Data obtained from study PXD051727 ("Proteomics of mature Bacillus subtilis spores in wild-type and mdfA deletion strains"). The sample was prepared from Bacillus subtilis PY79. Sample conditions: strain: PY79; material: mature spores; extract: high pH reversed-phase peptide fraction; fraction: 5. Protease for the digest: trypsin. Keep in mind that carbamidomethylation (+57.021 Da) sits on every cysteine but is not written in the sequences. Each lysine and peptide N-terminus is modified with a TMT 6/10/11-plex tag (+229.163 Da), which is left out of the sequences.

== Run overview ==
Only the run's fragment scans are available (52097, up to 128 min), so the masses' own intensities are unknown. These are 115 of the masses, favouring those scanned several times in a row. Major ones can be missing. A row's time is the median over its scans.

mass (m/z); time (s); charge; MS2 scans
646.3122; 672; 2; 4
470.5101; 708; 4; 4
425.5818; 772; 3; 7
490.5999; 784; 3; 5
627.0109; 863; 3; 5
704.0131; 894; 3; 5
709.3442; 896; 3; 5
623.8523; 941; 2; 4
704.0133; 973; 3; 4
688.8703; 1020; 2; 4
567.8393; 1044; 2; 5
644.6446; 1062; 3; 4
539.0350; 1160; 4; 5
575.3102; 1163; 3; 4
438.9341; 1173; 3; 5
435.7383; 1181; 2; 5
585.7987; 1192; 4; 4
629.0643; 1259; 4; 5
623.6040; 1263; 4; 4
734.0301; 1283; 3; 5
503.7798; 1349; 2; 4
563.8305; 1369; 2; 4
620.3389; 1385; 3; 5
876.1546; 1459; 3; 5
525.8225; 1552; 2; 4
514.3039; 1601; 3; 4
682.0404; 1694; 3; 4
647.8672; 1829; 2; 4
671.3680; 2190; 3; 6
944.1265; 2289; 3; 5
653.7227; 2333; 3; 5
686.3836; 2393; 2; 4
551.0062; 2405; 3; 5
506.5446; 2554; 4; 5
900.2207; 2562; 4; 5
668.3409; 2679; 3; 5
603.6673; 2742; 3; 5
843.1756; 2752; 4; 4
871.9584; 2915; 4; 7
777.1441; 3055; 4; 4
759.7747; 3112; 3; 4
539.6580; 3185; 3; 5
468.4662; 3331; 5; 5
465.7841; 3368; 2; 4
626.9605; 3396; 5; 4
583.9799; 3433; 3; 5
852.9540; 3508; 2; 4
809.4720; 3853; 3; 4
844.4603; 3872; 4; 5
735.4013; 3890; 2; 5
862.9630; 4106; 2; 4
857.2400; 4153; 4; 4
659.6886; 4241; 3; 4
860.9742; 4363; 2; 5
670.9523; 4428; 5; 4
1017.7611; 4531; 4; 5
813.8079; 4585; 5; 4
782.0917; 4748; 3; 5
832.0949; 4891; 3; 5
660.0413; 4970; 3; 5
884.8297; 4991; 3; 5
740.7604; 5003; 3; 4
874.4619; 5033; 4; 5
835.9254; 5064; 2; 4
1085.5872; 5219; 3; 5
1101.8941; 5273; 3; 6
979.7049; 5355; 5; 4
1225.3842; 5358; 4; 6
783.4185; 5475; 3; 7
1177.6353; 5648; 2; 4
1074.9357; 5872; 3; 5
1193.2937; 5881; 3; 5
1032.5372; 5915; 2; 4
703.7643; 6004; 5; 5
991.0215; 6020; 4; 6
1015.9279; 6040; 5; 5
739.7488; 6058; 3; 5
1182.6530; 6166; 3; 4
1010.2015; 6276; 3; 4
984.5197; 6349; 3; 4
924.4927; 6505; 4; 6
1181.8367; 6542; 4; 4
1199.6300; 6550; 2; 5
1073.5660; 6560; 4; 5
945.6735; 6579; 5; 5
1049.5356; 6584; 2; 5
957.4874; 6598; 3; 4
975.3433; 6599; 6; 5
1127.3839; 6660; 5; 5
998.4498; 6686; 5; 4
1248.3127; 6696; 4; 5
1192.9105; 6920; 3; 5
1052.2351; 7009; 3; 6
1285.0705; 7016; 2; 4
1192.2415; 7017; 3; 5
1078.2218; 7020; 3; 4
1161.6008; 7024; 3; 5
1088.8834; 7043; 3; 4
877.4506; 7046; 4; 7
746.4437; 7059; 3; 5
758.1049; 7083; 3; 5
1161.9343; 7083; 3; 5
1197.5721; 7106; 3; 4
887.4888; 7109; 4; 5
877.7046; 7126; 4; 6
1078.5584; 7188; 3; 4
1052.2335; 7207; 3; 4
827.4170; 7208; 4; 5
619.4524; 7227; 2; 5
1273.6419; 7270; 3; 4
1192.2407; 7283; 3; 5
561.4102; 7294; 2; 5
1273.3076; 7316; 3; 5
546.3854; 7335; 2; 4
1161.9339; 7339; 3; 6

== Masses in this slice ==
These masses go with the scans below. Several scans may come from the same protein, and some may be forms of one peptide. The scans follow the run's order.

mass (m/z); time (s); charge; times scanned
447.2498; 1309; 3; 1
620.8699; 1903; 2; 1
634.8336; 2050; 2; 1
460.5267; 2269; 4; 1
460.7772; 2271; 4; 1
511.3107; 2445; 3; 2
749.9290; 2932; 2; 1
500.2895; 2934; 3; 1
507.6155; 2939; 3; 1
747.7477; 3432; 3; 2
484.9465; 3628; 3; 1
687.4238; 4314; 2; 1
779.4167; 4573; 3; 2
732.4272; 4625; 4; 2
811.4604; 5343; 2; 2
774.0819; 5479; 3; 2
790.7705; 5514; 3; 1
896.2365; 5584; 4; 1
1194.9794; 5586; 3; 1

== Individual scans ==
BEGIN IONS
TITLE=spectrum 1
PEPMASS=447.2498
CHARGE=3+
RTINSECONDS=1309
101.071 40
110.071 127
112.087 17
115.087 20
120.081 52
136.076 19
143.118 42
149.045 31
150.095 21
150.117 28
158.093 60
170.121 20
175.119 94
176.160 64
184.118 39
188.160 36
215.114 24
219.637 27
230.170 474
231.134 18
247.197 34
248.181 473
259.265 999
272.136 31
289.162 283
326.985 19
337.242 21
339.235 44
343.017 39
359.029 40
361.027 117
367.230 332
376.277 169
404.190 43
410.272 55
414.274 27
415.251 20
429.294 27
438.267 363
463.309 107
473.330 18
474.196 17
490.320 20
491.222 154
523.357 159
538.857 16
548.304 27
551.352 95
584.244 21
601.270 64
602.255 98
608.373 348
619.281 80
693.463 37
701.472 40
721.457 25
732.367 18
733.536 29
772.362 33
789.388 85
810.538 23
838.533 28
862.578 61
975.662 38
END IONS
What each peak is:
175.119 y1
289.162 y3
404.190 y4
491.222 y5
619.281 y6
732.367 y7
789.388 y8
367.230 b1
184.118 b1++
438.267 b2
219.637 b2++
551.352 b3
608.373 b4
721.457 b5
158.093 y1-NH3
215.114 y2-NH3
272.136 y3-NH3
474.196 y5-NH3
601.270 y6-H2O
602.255 y6-NH3
772.362 y8-NH3
339.235 a1
410.272 a2
523.357 a3
693.463 a5
101.071 immonium Q
110.071 immonium H
112.087 immonium R-NH3
230.170 tag ion
Candidates, best first:
1) HAIGLQSDGGR (prob. 99%)
From: PTS system glucose-specific EIICBA component (ptsG, P20166)

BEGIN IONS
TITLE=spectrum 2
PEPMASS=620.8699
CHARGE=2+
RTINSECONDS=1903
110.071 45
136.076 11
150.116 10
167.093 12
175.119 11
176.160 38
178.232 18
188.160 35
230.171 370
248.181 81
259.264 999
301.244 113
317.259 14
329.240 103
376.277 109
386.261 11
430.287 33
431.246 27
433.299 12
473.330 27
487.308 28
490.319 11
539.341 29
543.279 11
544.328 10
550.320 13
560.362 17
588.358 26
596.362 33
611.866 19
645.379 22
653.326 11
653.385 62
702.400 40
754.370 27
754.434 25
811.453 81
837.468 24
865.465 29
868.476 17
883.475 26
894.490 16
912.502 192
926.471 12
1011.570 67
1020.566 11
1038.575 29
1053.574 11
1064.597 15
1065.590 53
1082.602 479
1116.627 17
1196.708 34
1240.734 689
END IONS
What each peak is:
376.277 y1
539.341 y2
596.362 y3
653.385 y4
754.434 y5
811.453 y6
912.502 y7
329.240 b1
430.287 b2
487.308 b3
588.358 b4
645.379 b5
702.400 b6
865.465 b7
894.490 y7-H2O
301.244 a1
560.362 a4
837.468 a7
611.866 parent-H2O++
1240.734 parent
136.076 immonium Y
230.171 tag ion
Candidates, best first:
1) VTGTGGYK (prob. 99%)
From: Peptide chain release factor 1 (prfA, P45872)

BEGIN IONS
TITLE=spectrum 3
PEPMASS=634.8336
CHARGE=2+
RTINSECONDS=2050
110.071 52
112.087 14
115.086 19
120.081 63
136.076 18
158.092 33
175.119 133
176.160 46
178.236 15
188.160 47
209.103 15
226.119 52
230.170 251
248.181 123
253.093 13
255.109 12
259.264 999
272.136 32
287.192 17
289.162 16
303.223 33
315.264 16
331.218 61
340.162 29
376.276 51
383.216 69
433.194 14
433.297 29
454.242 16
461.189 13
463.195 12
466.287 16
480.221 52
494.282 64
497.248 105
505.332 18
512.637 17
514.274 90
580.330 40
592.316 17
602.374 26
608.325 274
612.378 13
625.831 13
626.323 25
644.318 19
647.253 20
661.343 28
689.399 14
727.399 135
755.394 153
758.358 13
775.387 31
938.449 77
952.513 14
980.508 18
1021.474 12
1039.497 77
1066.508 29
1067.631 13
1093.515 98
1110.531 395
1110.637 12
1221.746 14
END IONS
What each peak is:
175.119 y1
289.162 y2
514.274 y4
661.343 y5
775.387 y6
938.449 y7
331.218 b1
494.282 b2
608.325 b3
755.394 b4
980.508 b6
158.092 y1-NH3
272.136 y2-NH3
497.248 y4-NH3
644.318 y5-NH3
758.358 y6-NH3
303.223 a1
466.287 a2
580.330 a3
727.399 a4
952.513 a6
625.831 parent-H2O++
626.323 parent-NH3++
340.162 int PQN
112.087 immonium R-NH3
120.081 immonium F
136.076 immonium Y
230.170 tag ion
Candidates, best first:
1) TYNFPQNR (prob. 99%)
From: Peptide chain release factor 1 (prfA, P45872)

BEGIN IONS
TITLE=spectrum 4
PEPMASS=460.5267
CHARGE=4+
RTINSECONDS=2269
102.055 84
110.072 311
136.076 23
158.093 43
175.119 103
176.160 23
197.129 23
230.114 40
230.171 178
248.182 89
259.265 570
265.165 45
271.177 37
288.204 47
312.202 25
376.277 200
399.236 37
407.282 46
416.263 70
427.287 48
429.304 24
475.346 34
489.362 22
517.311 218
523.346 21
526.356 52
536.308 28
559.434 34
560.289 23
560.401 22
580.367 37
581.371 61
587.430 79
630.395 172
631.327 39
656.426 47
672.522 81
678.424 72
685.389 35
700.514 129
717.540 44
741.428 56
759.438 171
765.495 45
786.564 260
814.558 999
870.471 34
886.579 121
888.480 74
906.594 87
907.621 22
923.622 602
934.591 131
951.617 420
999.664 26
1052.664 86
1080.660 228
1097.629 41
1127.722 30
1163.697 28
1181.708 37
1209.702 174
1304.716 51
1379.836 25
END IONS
What each peak is:
175.119 y1
288.204 y2
416.263 y3
517.311 y4
630.395 y5
759.438 y6
888.480 y7
587.430 b1
700.514 b2
814.558 b3
951.617 b4
1080.660 b5
1209.702 b6
158.093 y1-NH3
271.177 y2-NH3
399.236 y3-NH3
741.428 y6-H2O
870.471 y7-H2O
934.591 b4-NH3
559.434 a1
672.522 a2
786.564 a3
923.622 a4
1052.664 a5
1181.708 a6
230.114 int TQ
102.055 immonium E
110.072 immonium H
230.171 tag ion
Candidates, best first:
1) KLNHEELTQLR (prob. 99%)
From: Putative phosphatase YhcW (yhcW, P54607)

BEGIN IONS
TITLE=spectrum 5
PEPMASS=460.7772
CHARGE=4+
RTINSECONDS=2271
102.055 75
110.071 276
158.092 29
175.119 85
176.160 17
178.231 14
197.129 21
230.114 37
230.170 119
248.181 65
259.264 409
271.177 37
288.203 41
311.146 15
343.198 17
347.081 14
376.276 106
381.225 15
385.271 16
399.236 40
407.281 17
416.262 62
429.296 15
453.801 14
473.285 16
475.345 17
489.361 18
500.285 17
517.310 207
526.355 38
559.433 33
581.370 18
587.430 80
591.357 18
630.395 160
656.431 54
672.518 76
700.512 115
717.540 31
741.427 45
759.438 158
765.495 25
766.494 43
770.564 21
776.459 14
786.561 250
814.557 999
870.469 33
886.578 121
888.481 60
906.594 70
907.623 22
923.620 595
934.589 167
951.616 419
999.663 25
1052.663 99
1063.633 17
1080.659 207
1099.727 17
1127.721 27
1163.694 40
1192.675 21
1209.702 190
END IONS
What each peak is:
175.119 y1
288.203 y2
416.262 y3
517.310 y4
630.395 y5
759.438 y6
888.481 y7
587.430 b1
700.512 b2
814.557 b3
951.616 b4
1080.659 b5
1209.702 b6
158.092 y1-NH3
271.177 y2-NH3
399.236 y3-NH3
500.285 y4-NH3
741.427 y6-H2O
870.469 y7-H2O
934.589 b4-NH3
1063.633 b5-NH3
1192.675 b6-NH3
559.433 a1
672.518 a2
786.561 a3
923.620 a4
1052.663 a5
230.114 int TQ
343.198 int LTQ
102.055 immonium E
110.071 immonium H
230.170 tag ion
Candidates, best first:
1) KLNHEELTQLR via the M+1 peak (prob. 99%)
From: Putative phosphatase YhcW (yhcW, P54607)

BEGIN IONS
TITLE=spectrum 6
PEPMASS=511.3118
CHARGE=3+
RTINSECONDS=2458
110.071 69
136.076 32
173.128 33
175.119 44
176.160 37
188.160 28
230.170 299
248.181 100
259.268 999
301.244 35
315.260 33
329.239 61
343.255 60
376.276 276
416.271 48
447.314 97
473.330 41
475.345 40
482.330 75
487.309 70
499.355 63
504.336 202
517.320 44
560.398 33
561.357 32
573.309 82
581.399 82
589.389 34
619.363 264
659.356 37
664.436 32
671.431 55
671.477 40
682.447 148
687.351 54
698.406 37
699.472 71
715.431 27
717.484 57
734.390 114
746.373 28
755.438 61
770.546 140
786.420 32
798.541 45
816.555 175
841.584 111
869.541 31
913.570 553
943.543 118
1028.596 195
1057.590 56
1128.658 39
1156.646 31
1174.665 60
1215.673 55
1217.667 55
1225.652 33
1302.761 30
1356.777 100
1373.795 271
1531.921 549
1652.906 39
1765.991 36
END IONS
What each peak is:
376.276 y1
504.336 y2
619.363 y3
734.390 y4
343.255 b1
499.355 b2
699.472 b4
798.541 b5
913.570 b6
1028.596 b7
1156.646 b8
487.309 y2-NH3
482.330 b2-NH3
581.399 b3-NH3
682.447 b4-NH3
315.260 a1
671.477 a4
770.546 a5
1128.658 a8
1531.921 parent
230.170 tag ion
Candidates, best first:
1) LRVTVN[Deamidated]DQK (prob. 99%)
From: PTS system glucose-specific EIICBA component (ptsG, P20166)

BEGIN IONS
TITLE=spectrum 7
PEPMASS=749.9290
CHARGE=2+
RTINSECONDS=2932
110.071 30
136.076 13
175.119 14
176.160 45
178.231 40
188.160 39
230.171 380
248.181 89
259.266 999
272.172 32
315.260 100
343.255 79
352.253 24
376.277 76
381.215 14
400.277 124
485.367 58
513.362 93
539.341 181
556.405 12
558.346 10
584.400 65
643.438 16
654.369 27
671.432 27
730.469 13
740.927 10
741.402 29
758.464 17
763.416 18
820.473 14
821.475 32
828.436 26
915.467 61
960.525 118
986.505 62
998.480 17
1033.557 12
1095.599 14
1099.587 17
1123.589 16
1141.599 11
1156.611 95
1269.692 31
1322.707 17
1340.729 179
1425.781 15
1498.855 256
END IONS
What each peak is:
376.277 y1
539.341 y2
654.369 y3
741.402 y4
828.436 y5
915.467 y6
986.505 y7
1099.587 y8
1156.611 y9
343.255 b1
400.277 b2
513.362 b3
584.400 b4
671.432 b5
758.464 b6
960.525 b8
1123.589 b9
315.260 a1
485.367 a3
556.405 a4
643.438 a5
730.469 a6
1095.599 a9
740.927 parent-H2O++
1498.855 parent
136.076 immonium Y
230.171 tag ion
Candidates, best first:
1) IGLASSSDYK (prob. 99%)
From: Putative phosphatase YhcW (yhcW, P54607)

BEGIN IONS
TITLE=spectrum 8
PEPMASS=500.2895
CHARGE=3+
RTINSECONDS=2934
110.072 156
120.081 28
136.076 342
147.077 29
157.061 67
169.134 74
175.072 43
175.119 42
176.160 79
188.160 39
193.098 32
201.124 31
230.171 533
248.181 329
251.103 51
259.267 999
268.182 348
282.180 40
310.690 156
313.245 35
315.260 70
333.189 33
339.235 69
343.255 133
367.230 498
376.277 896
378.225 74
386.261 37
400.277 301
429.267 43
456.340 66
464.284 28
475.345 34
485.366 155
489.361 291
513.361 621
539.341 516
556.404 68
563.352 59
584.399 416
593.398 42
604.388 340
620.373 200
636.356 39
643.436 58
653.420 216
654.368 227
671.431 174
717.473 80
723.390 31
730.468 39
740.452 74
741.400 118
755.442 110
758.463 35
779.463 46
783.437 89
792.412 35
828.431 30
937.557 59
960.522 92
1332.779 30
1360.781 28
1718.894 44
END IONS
Same neutral mass as scan 7, at another charge and at about the same time. Shared peaks include scan 7's b5, b6, b8, y1, y2, y3, y4 and y5.
What each peak is:
376.277 y1
539.341 y2
654.368 y3
741.400 y4
828.431 y5
343.255 b1
400.277 b2
513.361 b3
584.399 b4
671.431 b5
758.463 b6
960.522 b8
636.356 y3-H2O
723.390 y4-H2O
653.420 b5-H2O
740.452 b6-H2O
315.260 a1
485.366 a3
556.404 a4
643.436 a5
730.468 a6
147.077 int SS-CO
157.061 int SS-H2O
175.072 int SS
136.076 immonium Y
230.171 tag ion
Candidates, best first:
1) IGLASSSDYK (prob. 99%)
From: Putative phosphatase YhcW (yhcW, P54607)

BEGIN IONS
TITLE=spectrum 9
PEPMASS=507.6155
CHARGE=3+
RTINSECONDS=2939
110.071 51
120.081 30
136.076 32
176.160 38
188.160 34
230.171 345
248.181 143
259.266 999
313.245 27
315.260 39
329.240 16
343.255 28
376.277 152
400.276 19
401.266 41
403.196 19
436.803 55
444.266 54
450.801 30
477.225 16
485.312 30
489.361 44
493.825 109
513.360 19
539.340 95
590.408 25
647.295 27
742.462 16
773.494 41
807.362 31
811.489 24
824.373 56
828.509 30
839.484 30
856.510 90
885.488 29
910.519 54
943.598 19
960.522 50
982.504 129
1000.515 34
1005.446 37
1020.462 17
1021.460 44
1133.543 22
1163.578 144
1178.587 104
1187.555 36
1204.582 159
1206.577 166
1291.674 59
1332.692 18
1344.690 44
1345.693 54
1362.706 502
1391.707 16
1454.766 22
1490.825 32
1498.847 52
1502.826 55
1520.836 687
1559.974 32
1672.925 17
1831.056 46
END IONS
What each peak is:
376.277 y1
539.340 y2
1178.587 y9
343.255 b1
400.276 b2
513.360 b3
982.504 b8
315.260 a1
1520.836 parent
136.076 immonium Y
230.171 tag ion
Candidates, best first:
1) IGLASSSDYK + a sodium ion in place of a proton (+21.982 Da) (site open) (prob. 40%)
2) anything else (prob. 60%)
From: Putative phosphatase YhcW (yhcW, P54607), if the peptide is right

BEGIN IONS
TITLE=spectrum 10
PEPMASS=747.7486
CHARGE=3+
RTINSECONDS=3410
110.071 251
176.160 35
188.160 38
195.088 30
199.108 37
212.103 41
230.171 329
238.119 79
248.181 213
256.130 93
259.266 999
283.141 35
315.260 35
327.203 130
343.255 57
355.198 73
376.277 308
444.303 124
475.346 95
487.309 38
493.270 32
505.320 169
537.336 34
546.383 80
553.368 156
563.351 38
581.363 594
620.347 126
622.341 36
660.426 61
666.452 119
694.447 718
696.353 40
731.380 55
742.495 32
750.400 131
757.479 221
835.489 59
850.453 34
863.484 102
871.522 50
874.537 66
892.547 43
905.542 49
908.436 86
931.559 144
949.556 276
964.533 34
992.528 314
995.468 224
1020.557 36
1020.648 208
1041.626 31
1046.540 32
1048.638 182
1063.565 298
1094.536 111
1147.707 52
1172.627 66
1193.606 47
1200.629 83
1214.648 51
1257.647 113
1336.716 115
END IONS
What each peak is:
376.277 y1
505.320 y2
620.347 y3
908.436 y5
995.468 y6
1094.536 y7
1193.606 y8
343.255 b1
444.303 b2
581.363 b3
694.447 b4
892.547 b6
1048.638 b8
1147.707 b9
487.309 y2-H2O
731.380 y4-NH3
563.351 b3-H2O
874.537 b6-H2O
931.559 b7-H2O
315.260 a1
553.368 a3
666.452 a4
1020.648 a8
199.108 int PT
238.119 int PTG-H2O
256.130 int PTG
355.198 int PTGV
110.071 immonium H
230.171 tag ion
Candidates, best first:
1) LTHLPTGVVVSCQDEK (prob. 99%)
From: Peptide chain release factor 1 (prfA, P45872)

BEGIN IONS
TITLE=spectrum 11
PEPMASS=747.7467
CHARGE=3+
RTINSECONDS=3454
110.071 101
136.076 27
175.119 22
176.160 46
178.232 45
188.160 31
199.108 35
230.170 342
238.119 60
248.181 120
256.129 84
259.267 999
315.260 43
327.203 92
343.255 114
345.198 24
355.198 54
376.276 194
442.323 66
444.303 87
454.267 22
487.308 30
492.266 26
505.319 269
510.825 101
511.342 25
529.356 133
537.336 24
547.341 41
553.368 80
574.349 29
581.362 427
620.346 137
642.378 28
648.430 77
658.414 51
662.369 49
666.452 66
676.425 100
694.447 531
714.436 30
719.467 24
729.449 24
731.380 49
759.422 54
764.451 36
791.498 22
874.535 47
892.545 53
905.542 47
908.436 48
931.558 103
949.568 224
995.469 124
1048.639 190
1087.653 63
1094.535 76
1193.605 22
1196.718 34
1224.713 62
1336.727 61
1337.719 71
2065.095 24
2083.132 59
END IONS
Same precursor as scan 10. The peaks in common include that scan's b8, y1, y2, y3, y5, y6, y7 and y8.
What each peak is:
376.276 y1
505.319 y2
620.346 y3
908.436 y5
995.469 y6
1094.535 y7
1193.605 y8
343.255 b1
444.303 b2
581.362 b3
694.447 b4
791.498 b5
892.545 b6
949.568 b7
1048.639 b8
487.308 y2-H2O
731.380 y4-NH3
874.535 b6-H2O
931.558 b7-H2O
315.260 a1
553.368 a3
666.452 a4
199.108 int PT
238.119 int PTG-H2O
256.129 int PTG
355.198 int PTGV
454.267 int PTGVV
110.071 immonium H
230.170 tag ion
Candidates, best first:
1) LTHLPTGVVVSCQDEK (prob. 99%)
From: Peptide chain release factor 1 (prfA, P45872)

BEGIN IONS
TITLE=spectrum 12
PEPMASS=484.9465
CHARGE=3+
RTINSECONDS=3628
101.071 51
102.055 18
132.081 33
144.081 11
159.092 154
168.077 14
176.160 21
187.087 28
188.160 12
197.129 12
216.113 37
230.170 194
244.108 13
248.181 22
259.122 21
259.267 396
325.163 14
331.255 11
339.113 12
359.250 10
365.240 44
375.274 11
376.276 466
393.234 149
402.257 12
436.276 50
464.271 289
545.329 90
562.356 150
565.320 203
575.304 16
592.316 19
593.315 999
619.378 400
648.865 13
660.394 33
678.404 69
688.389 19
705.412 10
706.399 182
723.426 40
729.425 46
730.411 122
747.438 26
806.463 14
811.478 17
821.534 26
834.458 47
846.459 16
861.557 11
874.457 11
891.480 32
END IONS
What each peak is:
376.276 y1
562.356 y2
619.378 y3
747.438 y4
393.234 b1
464.271 b2
593.315 b3
706.399 b4
834.458 b5
891.480 b6
359.250 y1-NH3
545.329 y2-NH3
729.425 y4-H2O
730.411 y4-NH3
575.304 b3-H2O
688.389 b4-H2O
874.457 b6-NH3
365.240 a1
436.276 a2
565.320 a3
678.404 a4
806.463 a5
216.113 int GW-CO
244.108 int GW
101.071 immonium Q
102.055 immonium E
159.092 immonium W
230.170 tag ion
Candidates, best first:
1) YAELQGWK (prob. 99%)
From: Peptide chain release factor 1 (prfA, P45872)

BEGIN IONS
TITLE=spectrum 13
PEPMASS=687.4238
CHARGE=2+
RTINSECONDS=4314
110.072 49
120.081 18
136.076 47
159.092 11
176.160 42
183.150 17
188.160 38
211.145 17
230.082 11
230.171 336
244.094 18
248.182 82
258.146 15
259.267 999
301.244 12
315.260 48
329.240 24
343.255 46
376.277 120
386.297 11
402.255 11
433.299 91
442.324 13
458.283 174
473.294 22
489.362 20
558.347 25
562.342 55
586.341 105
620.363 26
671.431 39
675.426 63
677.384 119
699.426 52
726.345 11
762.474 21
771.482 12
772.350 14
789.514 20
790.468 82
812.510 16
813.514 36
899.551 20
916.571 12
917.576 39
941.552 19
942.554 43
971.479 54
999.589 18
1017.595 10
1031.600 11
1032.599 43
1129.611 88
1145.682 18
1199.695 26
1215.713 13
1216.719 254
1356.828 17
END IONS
What each peak is:
376.277 y1
433.299 y2
562.342 y3
675.426 y4
916.571 y6
1031.600 y7
343.255 b1
458.283 b2
586.341 b3
699.426 b4
812.510 b5
941.552 b6
771.482 y5-NH3
899.551 y6-NH3
315.260 a1
558.347 a3
671.431 a4
230.171 tag ion
Candidates, best first:
1) LDQILEGK (prob. 99%)
From: Peptide chain release factor 1 (prfA, P45872)

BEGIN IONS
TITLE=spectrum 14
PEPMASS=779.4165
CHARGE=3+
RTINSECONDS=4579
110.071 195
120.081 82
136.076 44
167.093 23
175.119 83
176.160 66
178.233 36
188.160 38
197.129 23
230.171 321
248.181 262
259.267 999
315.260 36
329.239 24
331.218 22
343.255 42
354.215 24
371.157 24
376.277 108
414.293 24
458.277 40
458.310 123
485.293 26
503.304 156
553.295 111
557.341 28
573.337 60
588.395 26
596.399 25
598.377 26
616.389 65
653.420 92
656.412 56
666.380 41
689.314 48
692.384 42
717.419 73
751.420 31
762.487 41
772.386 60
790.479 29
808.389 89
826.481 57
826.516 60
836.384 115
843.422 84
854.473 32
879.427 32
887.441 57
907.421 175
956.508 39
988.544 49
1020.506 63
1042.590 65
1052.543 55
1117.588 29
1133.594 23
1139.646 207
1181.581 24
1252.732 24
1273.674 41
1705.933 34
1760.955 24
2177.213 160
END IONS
What each peak is:
175.119 y1
458.277 y4
557.341 y5
656.412 y6
826.516 y8
1042.590 y10
1139.646 y11
1252.732 y12
354.215 y3-NH3
689.314 b5-CH4SO
836.384 b6-CH4SO
907.421 b7-CH4SO
1020.506 b8-CH4SO
1133.594 b9-CH4SO
120.081 immonium F
230.171 tag ion
Candidates, best first:
1) M[Oxidation]M[Oxidation]GDGFAILPSEGIVVSPVR (prob. 90%)
From: PTS system glucose-specific EIICBA component (ptsG, P20166)

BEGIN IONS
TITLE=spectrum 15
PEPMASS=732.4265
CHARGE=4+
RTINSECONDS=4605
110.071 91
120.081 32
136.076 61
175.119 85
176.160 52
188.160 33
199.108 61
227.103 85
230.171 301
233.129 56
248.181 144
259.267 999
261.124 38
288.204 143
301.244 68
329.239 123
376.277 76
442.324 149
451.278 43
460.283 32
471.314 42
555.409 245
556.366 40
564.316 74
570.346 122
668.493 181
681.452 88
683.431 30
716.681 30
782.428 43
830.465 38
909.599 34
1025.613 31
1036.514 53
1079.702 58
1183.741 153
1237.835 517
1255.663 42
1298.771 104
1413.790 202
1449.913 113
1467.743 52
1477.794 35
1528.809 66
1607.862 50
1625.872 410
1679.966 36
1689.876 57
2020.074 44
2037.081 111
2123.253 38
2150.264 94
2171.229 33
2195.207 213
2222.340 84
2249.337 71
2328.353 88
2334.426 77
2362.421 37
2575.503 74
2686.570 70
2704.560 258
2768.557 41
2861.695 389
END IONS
What each peak is:
175.119 y1
288.204 y2
1477.794 y10
1689.876 y12
329.239 b1
442.324 b2
555.409 b3
668.493 b4
1237.835 b7
1449.913 b9
1679.966 b11
1183.741 y8-CH4SO
1298.771 y9-CH4SO
1413.790 y10-CH4SO
1625.872 y12-CH4SO
2195.207 y15-CH4SO
2575.503 b17-CH4SO
301.244 a1
570.346 int PKD
683.431 int IPKD
782.428 int PKDPN[Deamidated]
230.171 tag ion
Candidates, best first:
1) VLLIPKDPN[Deamidated]DDKNVIM[Oxidation]EIR (prob. 95%)
From: Peptide chain release factor 1 (prfA, P45872)

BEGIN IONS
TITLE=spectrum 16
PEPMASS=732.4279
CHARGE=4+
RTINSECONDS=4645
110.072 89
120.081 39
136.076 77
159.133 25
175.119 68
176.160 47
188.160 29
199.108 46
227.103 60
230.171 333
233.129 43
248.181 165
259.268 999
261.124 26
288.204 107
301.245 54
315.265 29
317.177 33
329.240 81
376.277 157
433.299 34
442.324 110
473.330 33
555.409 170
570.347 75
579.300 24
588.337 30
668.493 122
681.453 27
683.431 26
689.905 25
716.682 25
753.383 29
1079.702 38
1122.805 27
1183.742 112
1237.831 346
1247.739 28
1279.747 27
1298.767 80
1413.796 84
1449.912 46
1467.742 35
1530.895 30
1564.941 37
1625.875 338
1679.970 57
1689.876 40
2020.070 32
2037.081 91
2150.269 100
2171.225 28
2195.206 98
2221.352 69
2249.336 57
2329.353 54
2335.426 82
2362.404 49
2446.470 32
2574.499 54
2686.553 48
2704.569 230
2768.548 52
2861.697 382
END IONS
The same precursor as scan 15. The peaks in common include scan 15's b3, b4, b7, b9, b11, y1, y2 and y12.
What each peak is:
175.119 y1
288.204 y2
1247.739 y8
1689.876 y12
329.240 b1
442.324 b2
555.409 b3
668.493 b4
1122.805 b6
1237.831 b7
1449.912 b9
1564.941 b10
1679.970 b11
1183.742 y8-CH4SO
1298.767 y9-CH4SO
1413.796 y10-CH4SO
1625.875 y12-CH4SO
2195.206 y15-CH4SO
2446.470 b16-CH4SO
301.245 a1
570.347 int PKD
683.431 int IPKD
230.171 tag ion
Candidates, best first:
1) VLLIPKDPN[Deamidated]DDKNVIM[Oxidation]EIR (prob. 95%)
From: Peptide chain release factor 1 (prfA, P45872)

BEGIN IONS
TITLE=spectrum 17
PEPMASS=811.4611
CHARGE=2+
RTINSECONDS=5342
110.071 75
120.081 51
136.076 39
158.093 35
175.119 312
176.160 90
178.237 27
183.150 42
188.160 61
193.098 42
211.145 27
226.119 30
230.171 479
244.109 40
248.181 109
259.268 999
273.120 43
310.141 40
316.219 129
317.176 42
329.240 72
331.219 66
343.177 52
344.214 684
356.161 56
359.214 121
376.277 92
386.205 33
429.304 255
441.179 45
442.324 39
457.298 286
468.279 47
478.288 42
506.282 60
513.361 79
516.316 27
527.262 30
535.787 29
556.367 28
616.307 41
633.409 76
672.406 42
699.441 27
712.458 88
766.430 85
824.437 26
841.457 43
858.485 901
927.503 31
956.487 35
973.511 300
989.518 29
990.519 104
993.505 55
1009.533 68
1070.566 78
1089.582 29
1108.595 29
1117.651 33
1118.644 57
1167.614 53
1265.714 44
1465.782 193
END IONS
What each peak is:
175.119 y1
633.409 y5
359.214 b1
506.282 b2
989.518 b7
158.093 y1-NH3
1070.566 b8-H2O
331.219 a1
478.288 a2
120.081 immonium F
230.171 tag ion
Candidates, best first:
1) EFPLTGDVIFVR (prob. 90%)
From: Putative Na(+)/H(+) antiporter YjbQ (cpaA, O31615)

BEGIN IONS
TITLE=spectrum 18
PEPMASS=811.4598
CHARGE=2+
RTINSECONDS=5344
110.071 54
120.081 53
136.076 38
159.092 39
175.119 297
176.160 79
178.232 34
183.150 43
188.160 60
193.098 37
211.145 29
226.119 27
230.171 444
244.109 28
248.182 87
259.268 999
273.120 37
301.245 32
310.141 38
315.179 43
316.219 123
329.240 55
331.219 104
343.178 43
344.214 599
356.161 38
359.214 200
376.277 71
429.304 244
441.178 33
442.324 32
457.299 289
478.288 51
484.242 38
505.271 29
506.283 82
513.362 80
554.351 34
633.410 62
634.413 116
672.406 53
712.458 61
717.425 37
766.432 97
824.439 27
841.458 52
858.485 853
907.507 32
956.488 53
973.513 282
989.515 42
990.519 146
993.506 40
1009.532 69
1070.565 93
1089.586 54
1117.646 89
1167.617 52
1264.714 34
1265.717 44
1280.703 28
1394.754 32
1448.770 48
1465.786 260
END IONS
Same precursor as scan 17 and at about the same time. Recurring here: scan 17's b1, b2, b7, y1 and y5.
What each peak is:
175.119 y1
633.410 y5
359.214 b1
506.283 b2
989.515 b7
331.219 a1
478.288 a2
120.081 immonium F
230.171 tag ion
Candidates, best first:
1) EFPLTGDVIFVR (prob. 90%)
From: Putative Na(+)/H(+) antiporter YjbQ (cpaA, O31615)

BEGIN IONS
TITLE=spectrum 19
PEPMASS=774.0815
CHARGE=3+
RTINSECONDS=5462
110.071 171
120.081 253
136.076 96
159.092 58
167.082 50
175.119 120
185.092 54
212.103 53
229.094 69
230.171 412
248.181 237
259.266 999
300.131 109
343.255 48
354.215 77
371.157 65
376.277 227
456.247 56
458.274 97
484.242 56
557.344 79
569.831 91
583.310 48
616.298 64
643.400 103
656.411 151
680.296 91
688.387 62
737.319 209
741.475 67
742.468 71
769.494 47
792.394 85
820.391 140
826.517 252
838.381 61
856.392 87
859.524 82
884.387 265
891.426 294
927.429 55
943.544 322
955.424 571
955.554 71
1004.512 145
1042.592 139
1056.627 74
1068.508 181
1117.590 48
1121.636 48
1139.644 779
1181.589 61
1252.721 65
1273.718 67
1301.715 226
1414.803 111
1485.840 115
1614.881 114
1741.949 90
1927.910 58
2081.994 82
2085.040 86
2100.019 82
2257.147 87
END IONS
Against scan 14, the neutral mass is about 16.01 Da lighter. Shared peaks include scan 14's y1, y4, y5, y6, y8, y10, y11 and y12.
What each peak is:
175.119 y1
458.274 y4
557.344 y5
656.411 y6
769.494 y7
826.517 y8
955.554 y9
1042.592 y10
1139.644 y11
1252.721 y12
680.296 b4
737.319 b5
884.387 b6
955.424 b7
1068.508 b8
1181.589 b9
354.215 y3-NH3
1121.636 y11-H2O
616.298 b4-CH4SO
820.391 b6-CH4SO
891.426 b7-CH4SO
1004.512 b8-CH4SO
1117.590 b9-CH4SO
856.392 a6
927.429 a7
371.157 int PSEG
484.242 int PSEGI
583.310 int PSEGIV
120.081 immonium F
230.171 tag ion
Candidates, best first:
1) MM[Oxidation]GDGFAILPSEGIVVSPVR (prob. 50%)
2) M[Oxidation]MGDGFAILPSEGIVVSPVR (prob. 45%)
From: PTS system glucose-specific EIICBA component (ptsG, P20166)

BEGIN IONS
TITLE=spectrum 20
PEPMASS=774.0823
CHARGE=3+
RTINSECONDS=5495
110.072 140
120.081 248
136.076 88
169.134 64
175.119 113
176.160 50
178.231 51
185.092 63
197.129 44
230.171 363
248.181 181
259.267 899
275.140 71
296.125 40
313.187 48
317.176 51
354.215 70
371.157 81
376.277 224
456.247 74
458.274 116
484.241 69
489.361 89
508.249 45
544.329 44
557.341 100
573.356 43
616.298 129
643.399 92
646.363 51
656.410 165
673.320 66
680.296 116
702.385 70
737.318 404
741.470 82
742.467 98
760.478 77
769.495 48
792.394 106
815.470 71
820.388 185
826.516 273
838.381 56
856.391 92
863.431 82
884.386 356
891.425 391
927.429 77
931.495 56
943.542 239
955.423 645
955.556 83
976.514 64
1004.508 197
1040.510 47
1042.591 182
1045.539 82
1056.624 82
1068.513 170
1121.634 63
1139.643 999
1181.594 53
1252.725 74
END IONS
Against scan 14, this peptide measures about 16.00 Da lighter. Recurring here: that scan's y1, y4, y5, y6, y8, y10, y11 and y12.
What each peak is:
175.119 y1
458.274 y4
557.341 y5
656.410 y6
769.495 y7
826.516 y8
955.556 y9
1042.591 y10
1139.643 y11
1252.725 y12
508.249 b2
680.296 b4
737.318 b5
884.386 b6
955.423 b7
1068.513 b8
1181.594 b9
354.215 y3-NH3
1121.634 y11-H2O
616.298 b4-CH4SO
673.320 b5-CH4SO
820.388 b6-CH4SO
891.425 b7-CH4SO
1004.508 b8-CH4SO
856.391 a6
927.429 a7
1040.510 a8
169.134 int PV-CO
185.092 int PS
197.129 int PV
371.157 int PSEG
484.241 int PSEGI
120.081 immonium F
230.171 tag ion
Candidates, best first:
1) MM[Oxidation]GDGFAILPSEGIVVSPVR (prob. 65%)
2) M[Oxidation]MGDGFAILPSEGIVVSPVR (prob. 35%)
From: PTS system glucose-specific EIICBA component (ptsG, P20166)
Likely interfering peptide: NLSVVSGGIVIDVSDM[Oxidation]NK (3+), giving y1 376.277, b3 544.329, b4 643.399, b5 742.467, b8 943.542, b9 1056.624

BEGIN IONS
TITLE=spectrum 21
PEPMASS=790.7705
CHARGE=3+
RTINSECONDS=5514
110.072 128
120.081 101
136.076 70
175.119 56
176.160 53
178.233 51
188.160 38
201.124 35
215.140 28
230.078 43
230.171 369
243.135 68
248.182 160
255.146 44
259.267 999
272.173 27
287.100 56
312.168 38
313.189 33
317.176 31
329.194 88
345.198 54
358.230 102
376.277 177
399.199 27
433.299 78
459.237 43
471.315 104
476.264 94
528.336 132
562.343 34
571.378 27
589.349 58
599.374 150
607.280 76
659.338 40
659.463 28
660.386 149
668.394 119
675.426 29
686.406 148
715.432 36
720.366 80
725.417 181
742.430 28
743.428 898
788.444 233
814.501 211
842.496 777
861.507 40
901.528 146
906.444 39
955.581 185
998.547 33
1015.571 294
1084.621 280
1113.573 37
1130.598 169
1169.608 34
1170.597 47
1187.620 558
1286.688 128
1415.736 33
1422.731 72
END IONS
What each peak is:
175.119 y1
272.173 y2
329.194 y3
476.264 y4
589.349 y5
660.386 y6
788.444 y7
901.528 y8
1015.571 y9
1130.598 y10
1187.620 y11
1286.688 y12
1415.736 y13
358.230 b1
471.315 b2
528.336 b3
599.374 b4
686.406 b5
743.428 b6
842.496 b7
955.581 b8
1084.621 b9
255.146 y2-NH3
312.168 y3-NH3
459.237 y4-NH3
998.547 y9-NH3
1113.573 y10-NH3
1170.597 y11-NH3
668.394 b5-H2O
725.417 b6-H2O
571.378 a4
715.432 a6
814.501 a7
215.140 int LE-CO
230.078 int N[Deamidated]N
243.135 int LE
287.100 int GN[Deamidated]N
313.189 int IQA
120.081 immonium F
230.171 tag ion
Candidates, best first:
1) QLGASGVLEVGN[Deamidated]NIQAIFGPR (prob. 98%)
From: PTS system glucose-specific EIICBA component (ptsG, P20166)

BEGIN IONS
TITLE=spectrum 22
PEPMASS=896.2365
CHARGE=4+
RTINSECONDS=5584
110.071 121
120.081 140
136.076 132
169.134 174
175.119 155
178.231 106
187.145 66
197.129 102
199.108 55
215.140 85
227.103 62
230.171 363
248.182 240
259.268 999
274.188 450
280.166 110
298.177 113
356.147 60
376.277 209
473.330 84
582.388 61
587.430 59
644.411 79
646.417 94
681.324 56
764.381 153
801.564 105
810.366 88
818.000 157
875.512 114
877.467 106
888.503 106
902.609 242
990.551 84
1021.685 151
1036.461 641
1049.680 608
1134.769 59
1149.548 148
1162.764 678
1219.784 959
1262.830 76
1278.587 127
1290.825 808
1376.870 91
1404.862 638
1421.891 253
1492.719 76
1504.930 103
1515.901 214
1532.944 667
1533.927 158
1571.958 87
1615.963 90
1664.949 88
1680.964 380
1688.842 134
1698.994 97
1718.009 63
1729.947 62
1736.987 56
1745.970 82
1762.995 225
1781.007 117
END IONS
What each peak is:
175.119 y1
274.188 y2
681.324 y5
810.366 y6
1036.461 y8
1149.548 y9
1278.587 y10
1492.719 y12
1688.842 y14
587.430 b1
801.564 b3
902.609 b4
1049.680 b5
1162.764 b6
1219.784 b7
1290.825 b8
1404.862 b9
1781.007 b12
1515.901 b10-NH3
1615.963 b11-CH4SO
1762.995 b12-H2O
1021.685 a5
1134.769 a6
1262.830 a8
1376.870 a9
169.134 int PV-CO
187.145 int TI-CO
197.129 int PV
199.108 int PE-CO
215.140 int TI
227.103 int PE
280.166 int PVT-H2O
298.177 int PVT
356.147 int PEE
120.081 immonium F
136.076 immonium Y
230.171 tag ion
Candidates, best first:
1) KTITFIGANQM[Oxidation]TLPVTLELPEEEYDVR (prob. 99%)
From: Putative Na(+)/H(+) antiporter YjbQ (cpaA, O31615)

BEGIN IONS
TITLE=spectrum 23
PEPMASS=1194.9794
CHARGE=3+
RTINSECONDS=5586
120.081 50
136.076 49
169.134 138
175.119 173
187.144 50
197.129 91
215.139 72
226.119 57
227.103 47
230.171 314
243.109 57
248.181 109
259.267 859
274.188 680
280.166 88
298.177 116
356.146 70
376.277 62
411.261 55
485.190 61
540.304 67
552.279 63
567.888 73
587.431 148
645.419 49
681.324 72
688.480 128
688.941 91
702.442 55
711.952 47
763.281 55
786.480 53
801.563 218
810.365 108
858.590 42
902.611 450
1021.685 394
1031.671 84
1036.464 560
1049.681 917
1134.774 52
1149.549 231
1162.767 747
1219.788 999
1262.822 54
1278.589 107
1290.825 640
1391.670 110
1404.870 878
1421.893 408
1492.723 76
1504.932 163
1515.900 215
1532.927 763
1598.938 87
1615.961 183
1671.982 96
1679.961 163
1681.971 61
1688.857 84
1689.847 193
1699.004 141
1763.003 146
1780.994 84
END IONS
What each peak is:
175.119 y1
274.188 y2
552.279 y4
681.324 y5
810.365 y6
1036.464 y8
1149.549 y9
1278.589 y10
1391.670 y11
1492.723 y12
1688.857 y14
587.431 b1
688.480 b2
801.563 b3
902.611 b4
1049.681 b5
1162.767 b6
1219.788 b7
1290.825 b8
1404.870 b9
1532.927 b10
1679.961 b11
1031.671 b5-H2O
1515.900 b10-NH3
1615.961 b11-CH4SO
1763.003 b12-H2O
1021.685 a5
1134.774 a6
1262.822 a8
1504.932 a10
169.134 int PV-CO
187.144 int TI-CO
197.129 int PV
215.139 int TI
227.103 int PE
243.109 int NQ
280.166 int PVT-H2O
298.177 int PVT
356.146 int PEE
411.261 int TLPV
485.190 int PEEE
540.304 int PVTLE
763.281 int PEEEYD
120.081 immonium F
136.076 immonium Y
230.171 tag ion
1689.847 y14 M+1
Candidates, best first:
1) KTITFIGANQM[Oxidation]TLPVTLELPEEEYDVR via the M+1 peak (prob. 99%)
From: Putative Na(+)/H(+) antiporter YjbQ (cpaA, O31615)

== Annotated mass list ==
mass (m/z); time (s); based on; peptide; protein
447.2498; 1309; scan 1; HAIGLQSDGGR; ptsG
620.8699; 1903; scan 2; VTGTGGYK; prfA
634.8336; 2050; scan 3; TYNFPQNR; prfA
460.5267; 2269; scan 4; KLNHEELTQLR; yhcW
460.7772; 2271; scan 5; KLNHEELTQLR via the M+1 peak; yhcW
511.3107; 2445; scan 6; LRVTVN[Deamidated]DQK; ptsG
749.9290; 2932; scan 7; IGLASSSDYK; yhcW
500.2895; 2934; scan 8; IGLASSSDYK; yhcW
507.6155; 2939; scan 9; IGLASSSDYK + a sodium ion in place of a proton (+21.982 Da) (site open) (only a guess); yhcW, if the peptide is right
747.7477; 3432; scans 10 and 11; LTHLPTGVVVSCQDEK; prfA
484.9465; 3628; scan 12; YAELQGWK; prfA
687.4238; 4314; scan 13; LDQILEGK; prfA
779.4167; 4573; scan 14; M[Oxidation]M[Oxidation]GDGFAILPSEGIVVSPVR; ptsG
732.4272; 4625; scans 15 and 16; VLLIPKDPN[Deamidated]DDKNVIM[Oxidation]EIR; prfA
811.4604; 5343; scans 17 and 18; EFPLTGDVIFVR; cpaA
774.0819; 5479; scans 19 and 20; MM[Oxidation]GDGFAILPSEGIVVSPVR (site uncertain); ptsG
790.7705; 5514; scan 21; QLGASGVLEVGN[Deamidated]NIQAIFGPR; ptsG
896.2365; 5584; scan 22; KTITFIGANQM[Oxidation]TLPVTLELPEEEYDVR; cpaA
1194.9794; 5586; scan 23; KTITFIGANQM[Oxidation]TLPVTLELPEEEYDVR via the M+1 peak; cpaA

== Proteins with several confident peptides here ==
- Scans 1, 6, 14, 19, 20 and 21: 4 peptides of PTS system glucose-specific EIICBA component (ptsG, P20166). These scans cover residues 465-473, 482-502, 575-594 and 605-615 of its 699 residues.
- Scans 2, 3, 10, 11, 12, 13, 15 and 16: 6 peptides of Peptide chain release factor 1 (prfA, P45872). These scans cover residues 97-115, 137-144, 152-159, 244-259, 307-314 and 327-334 of its 356 residues.
- Scans 4, 5, 7 and 8: 2 peptides of Putative phosphatase YhcW (yhcW, P54607). These scans cover residues 63-73 and 104-113 of its 220 residues. Scan 9 may belong here too.
- Scans 17, 18, 22 and 23: 2 peptides of Putative Na(+)/H(+) antiporter YjbQ (cpaA, O31615). These scans cover residues 402-428 and 563-574 of its 614 residues.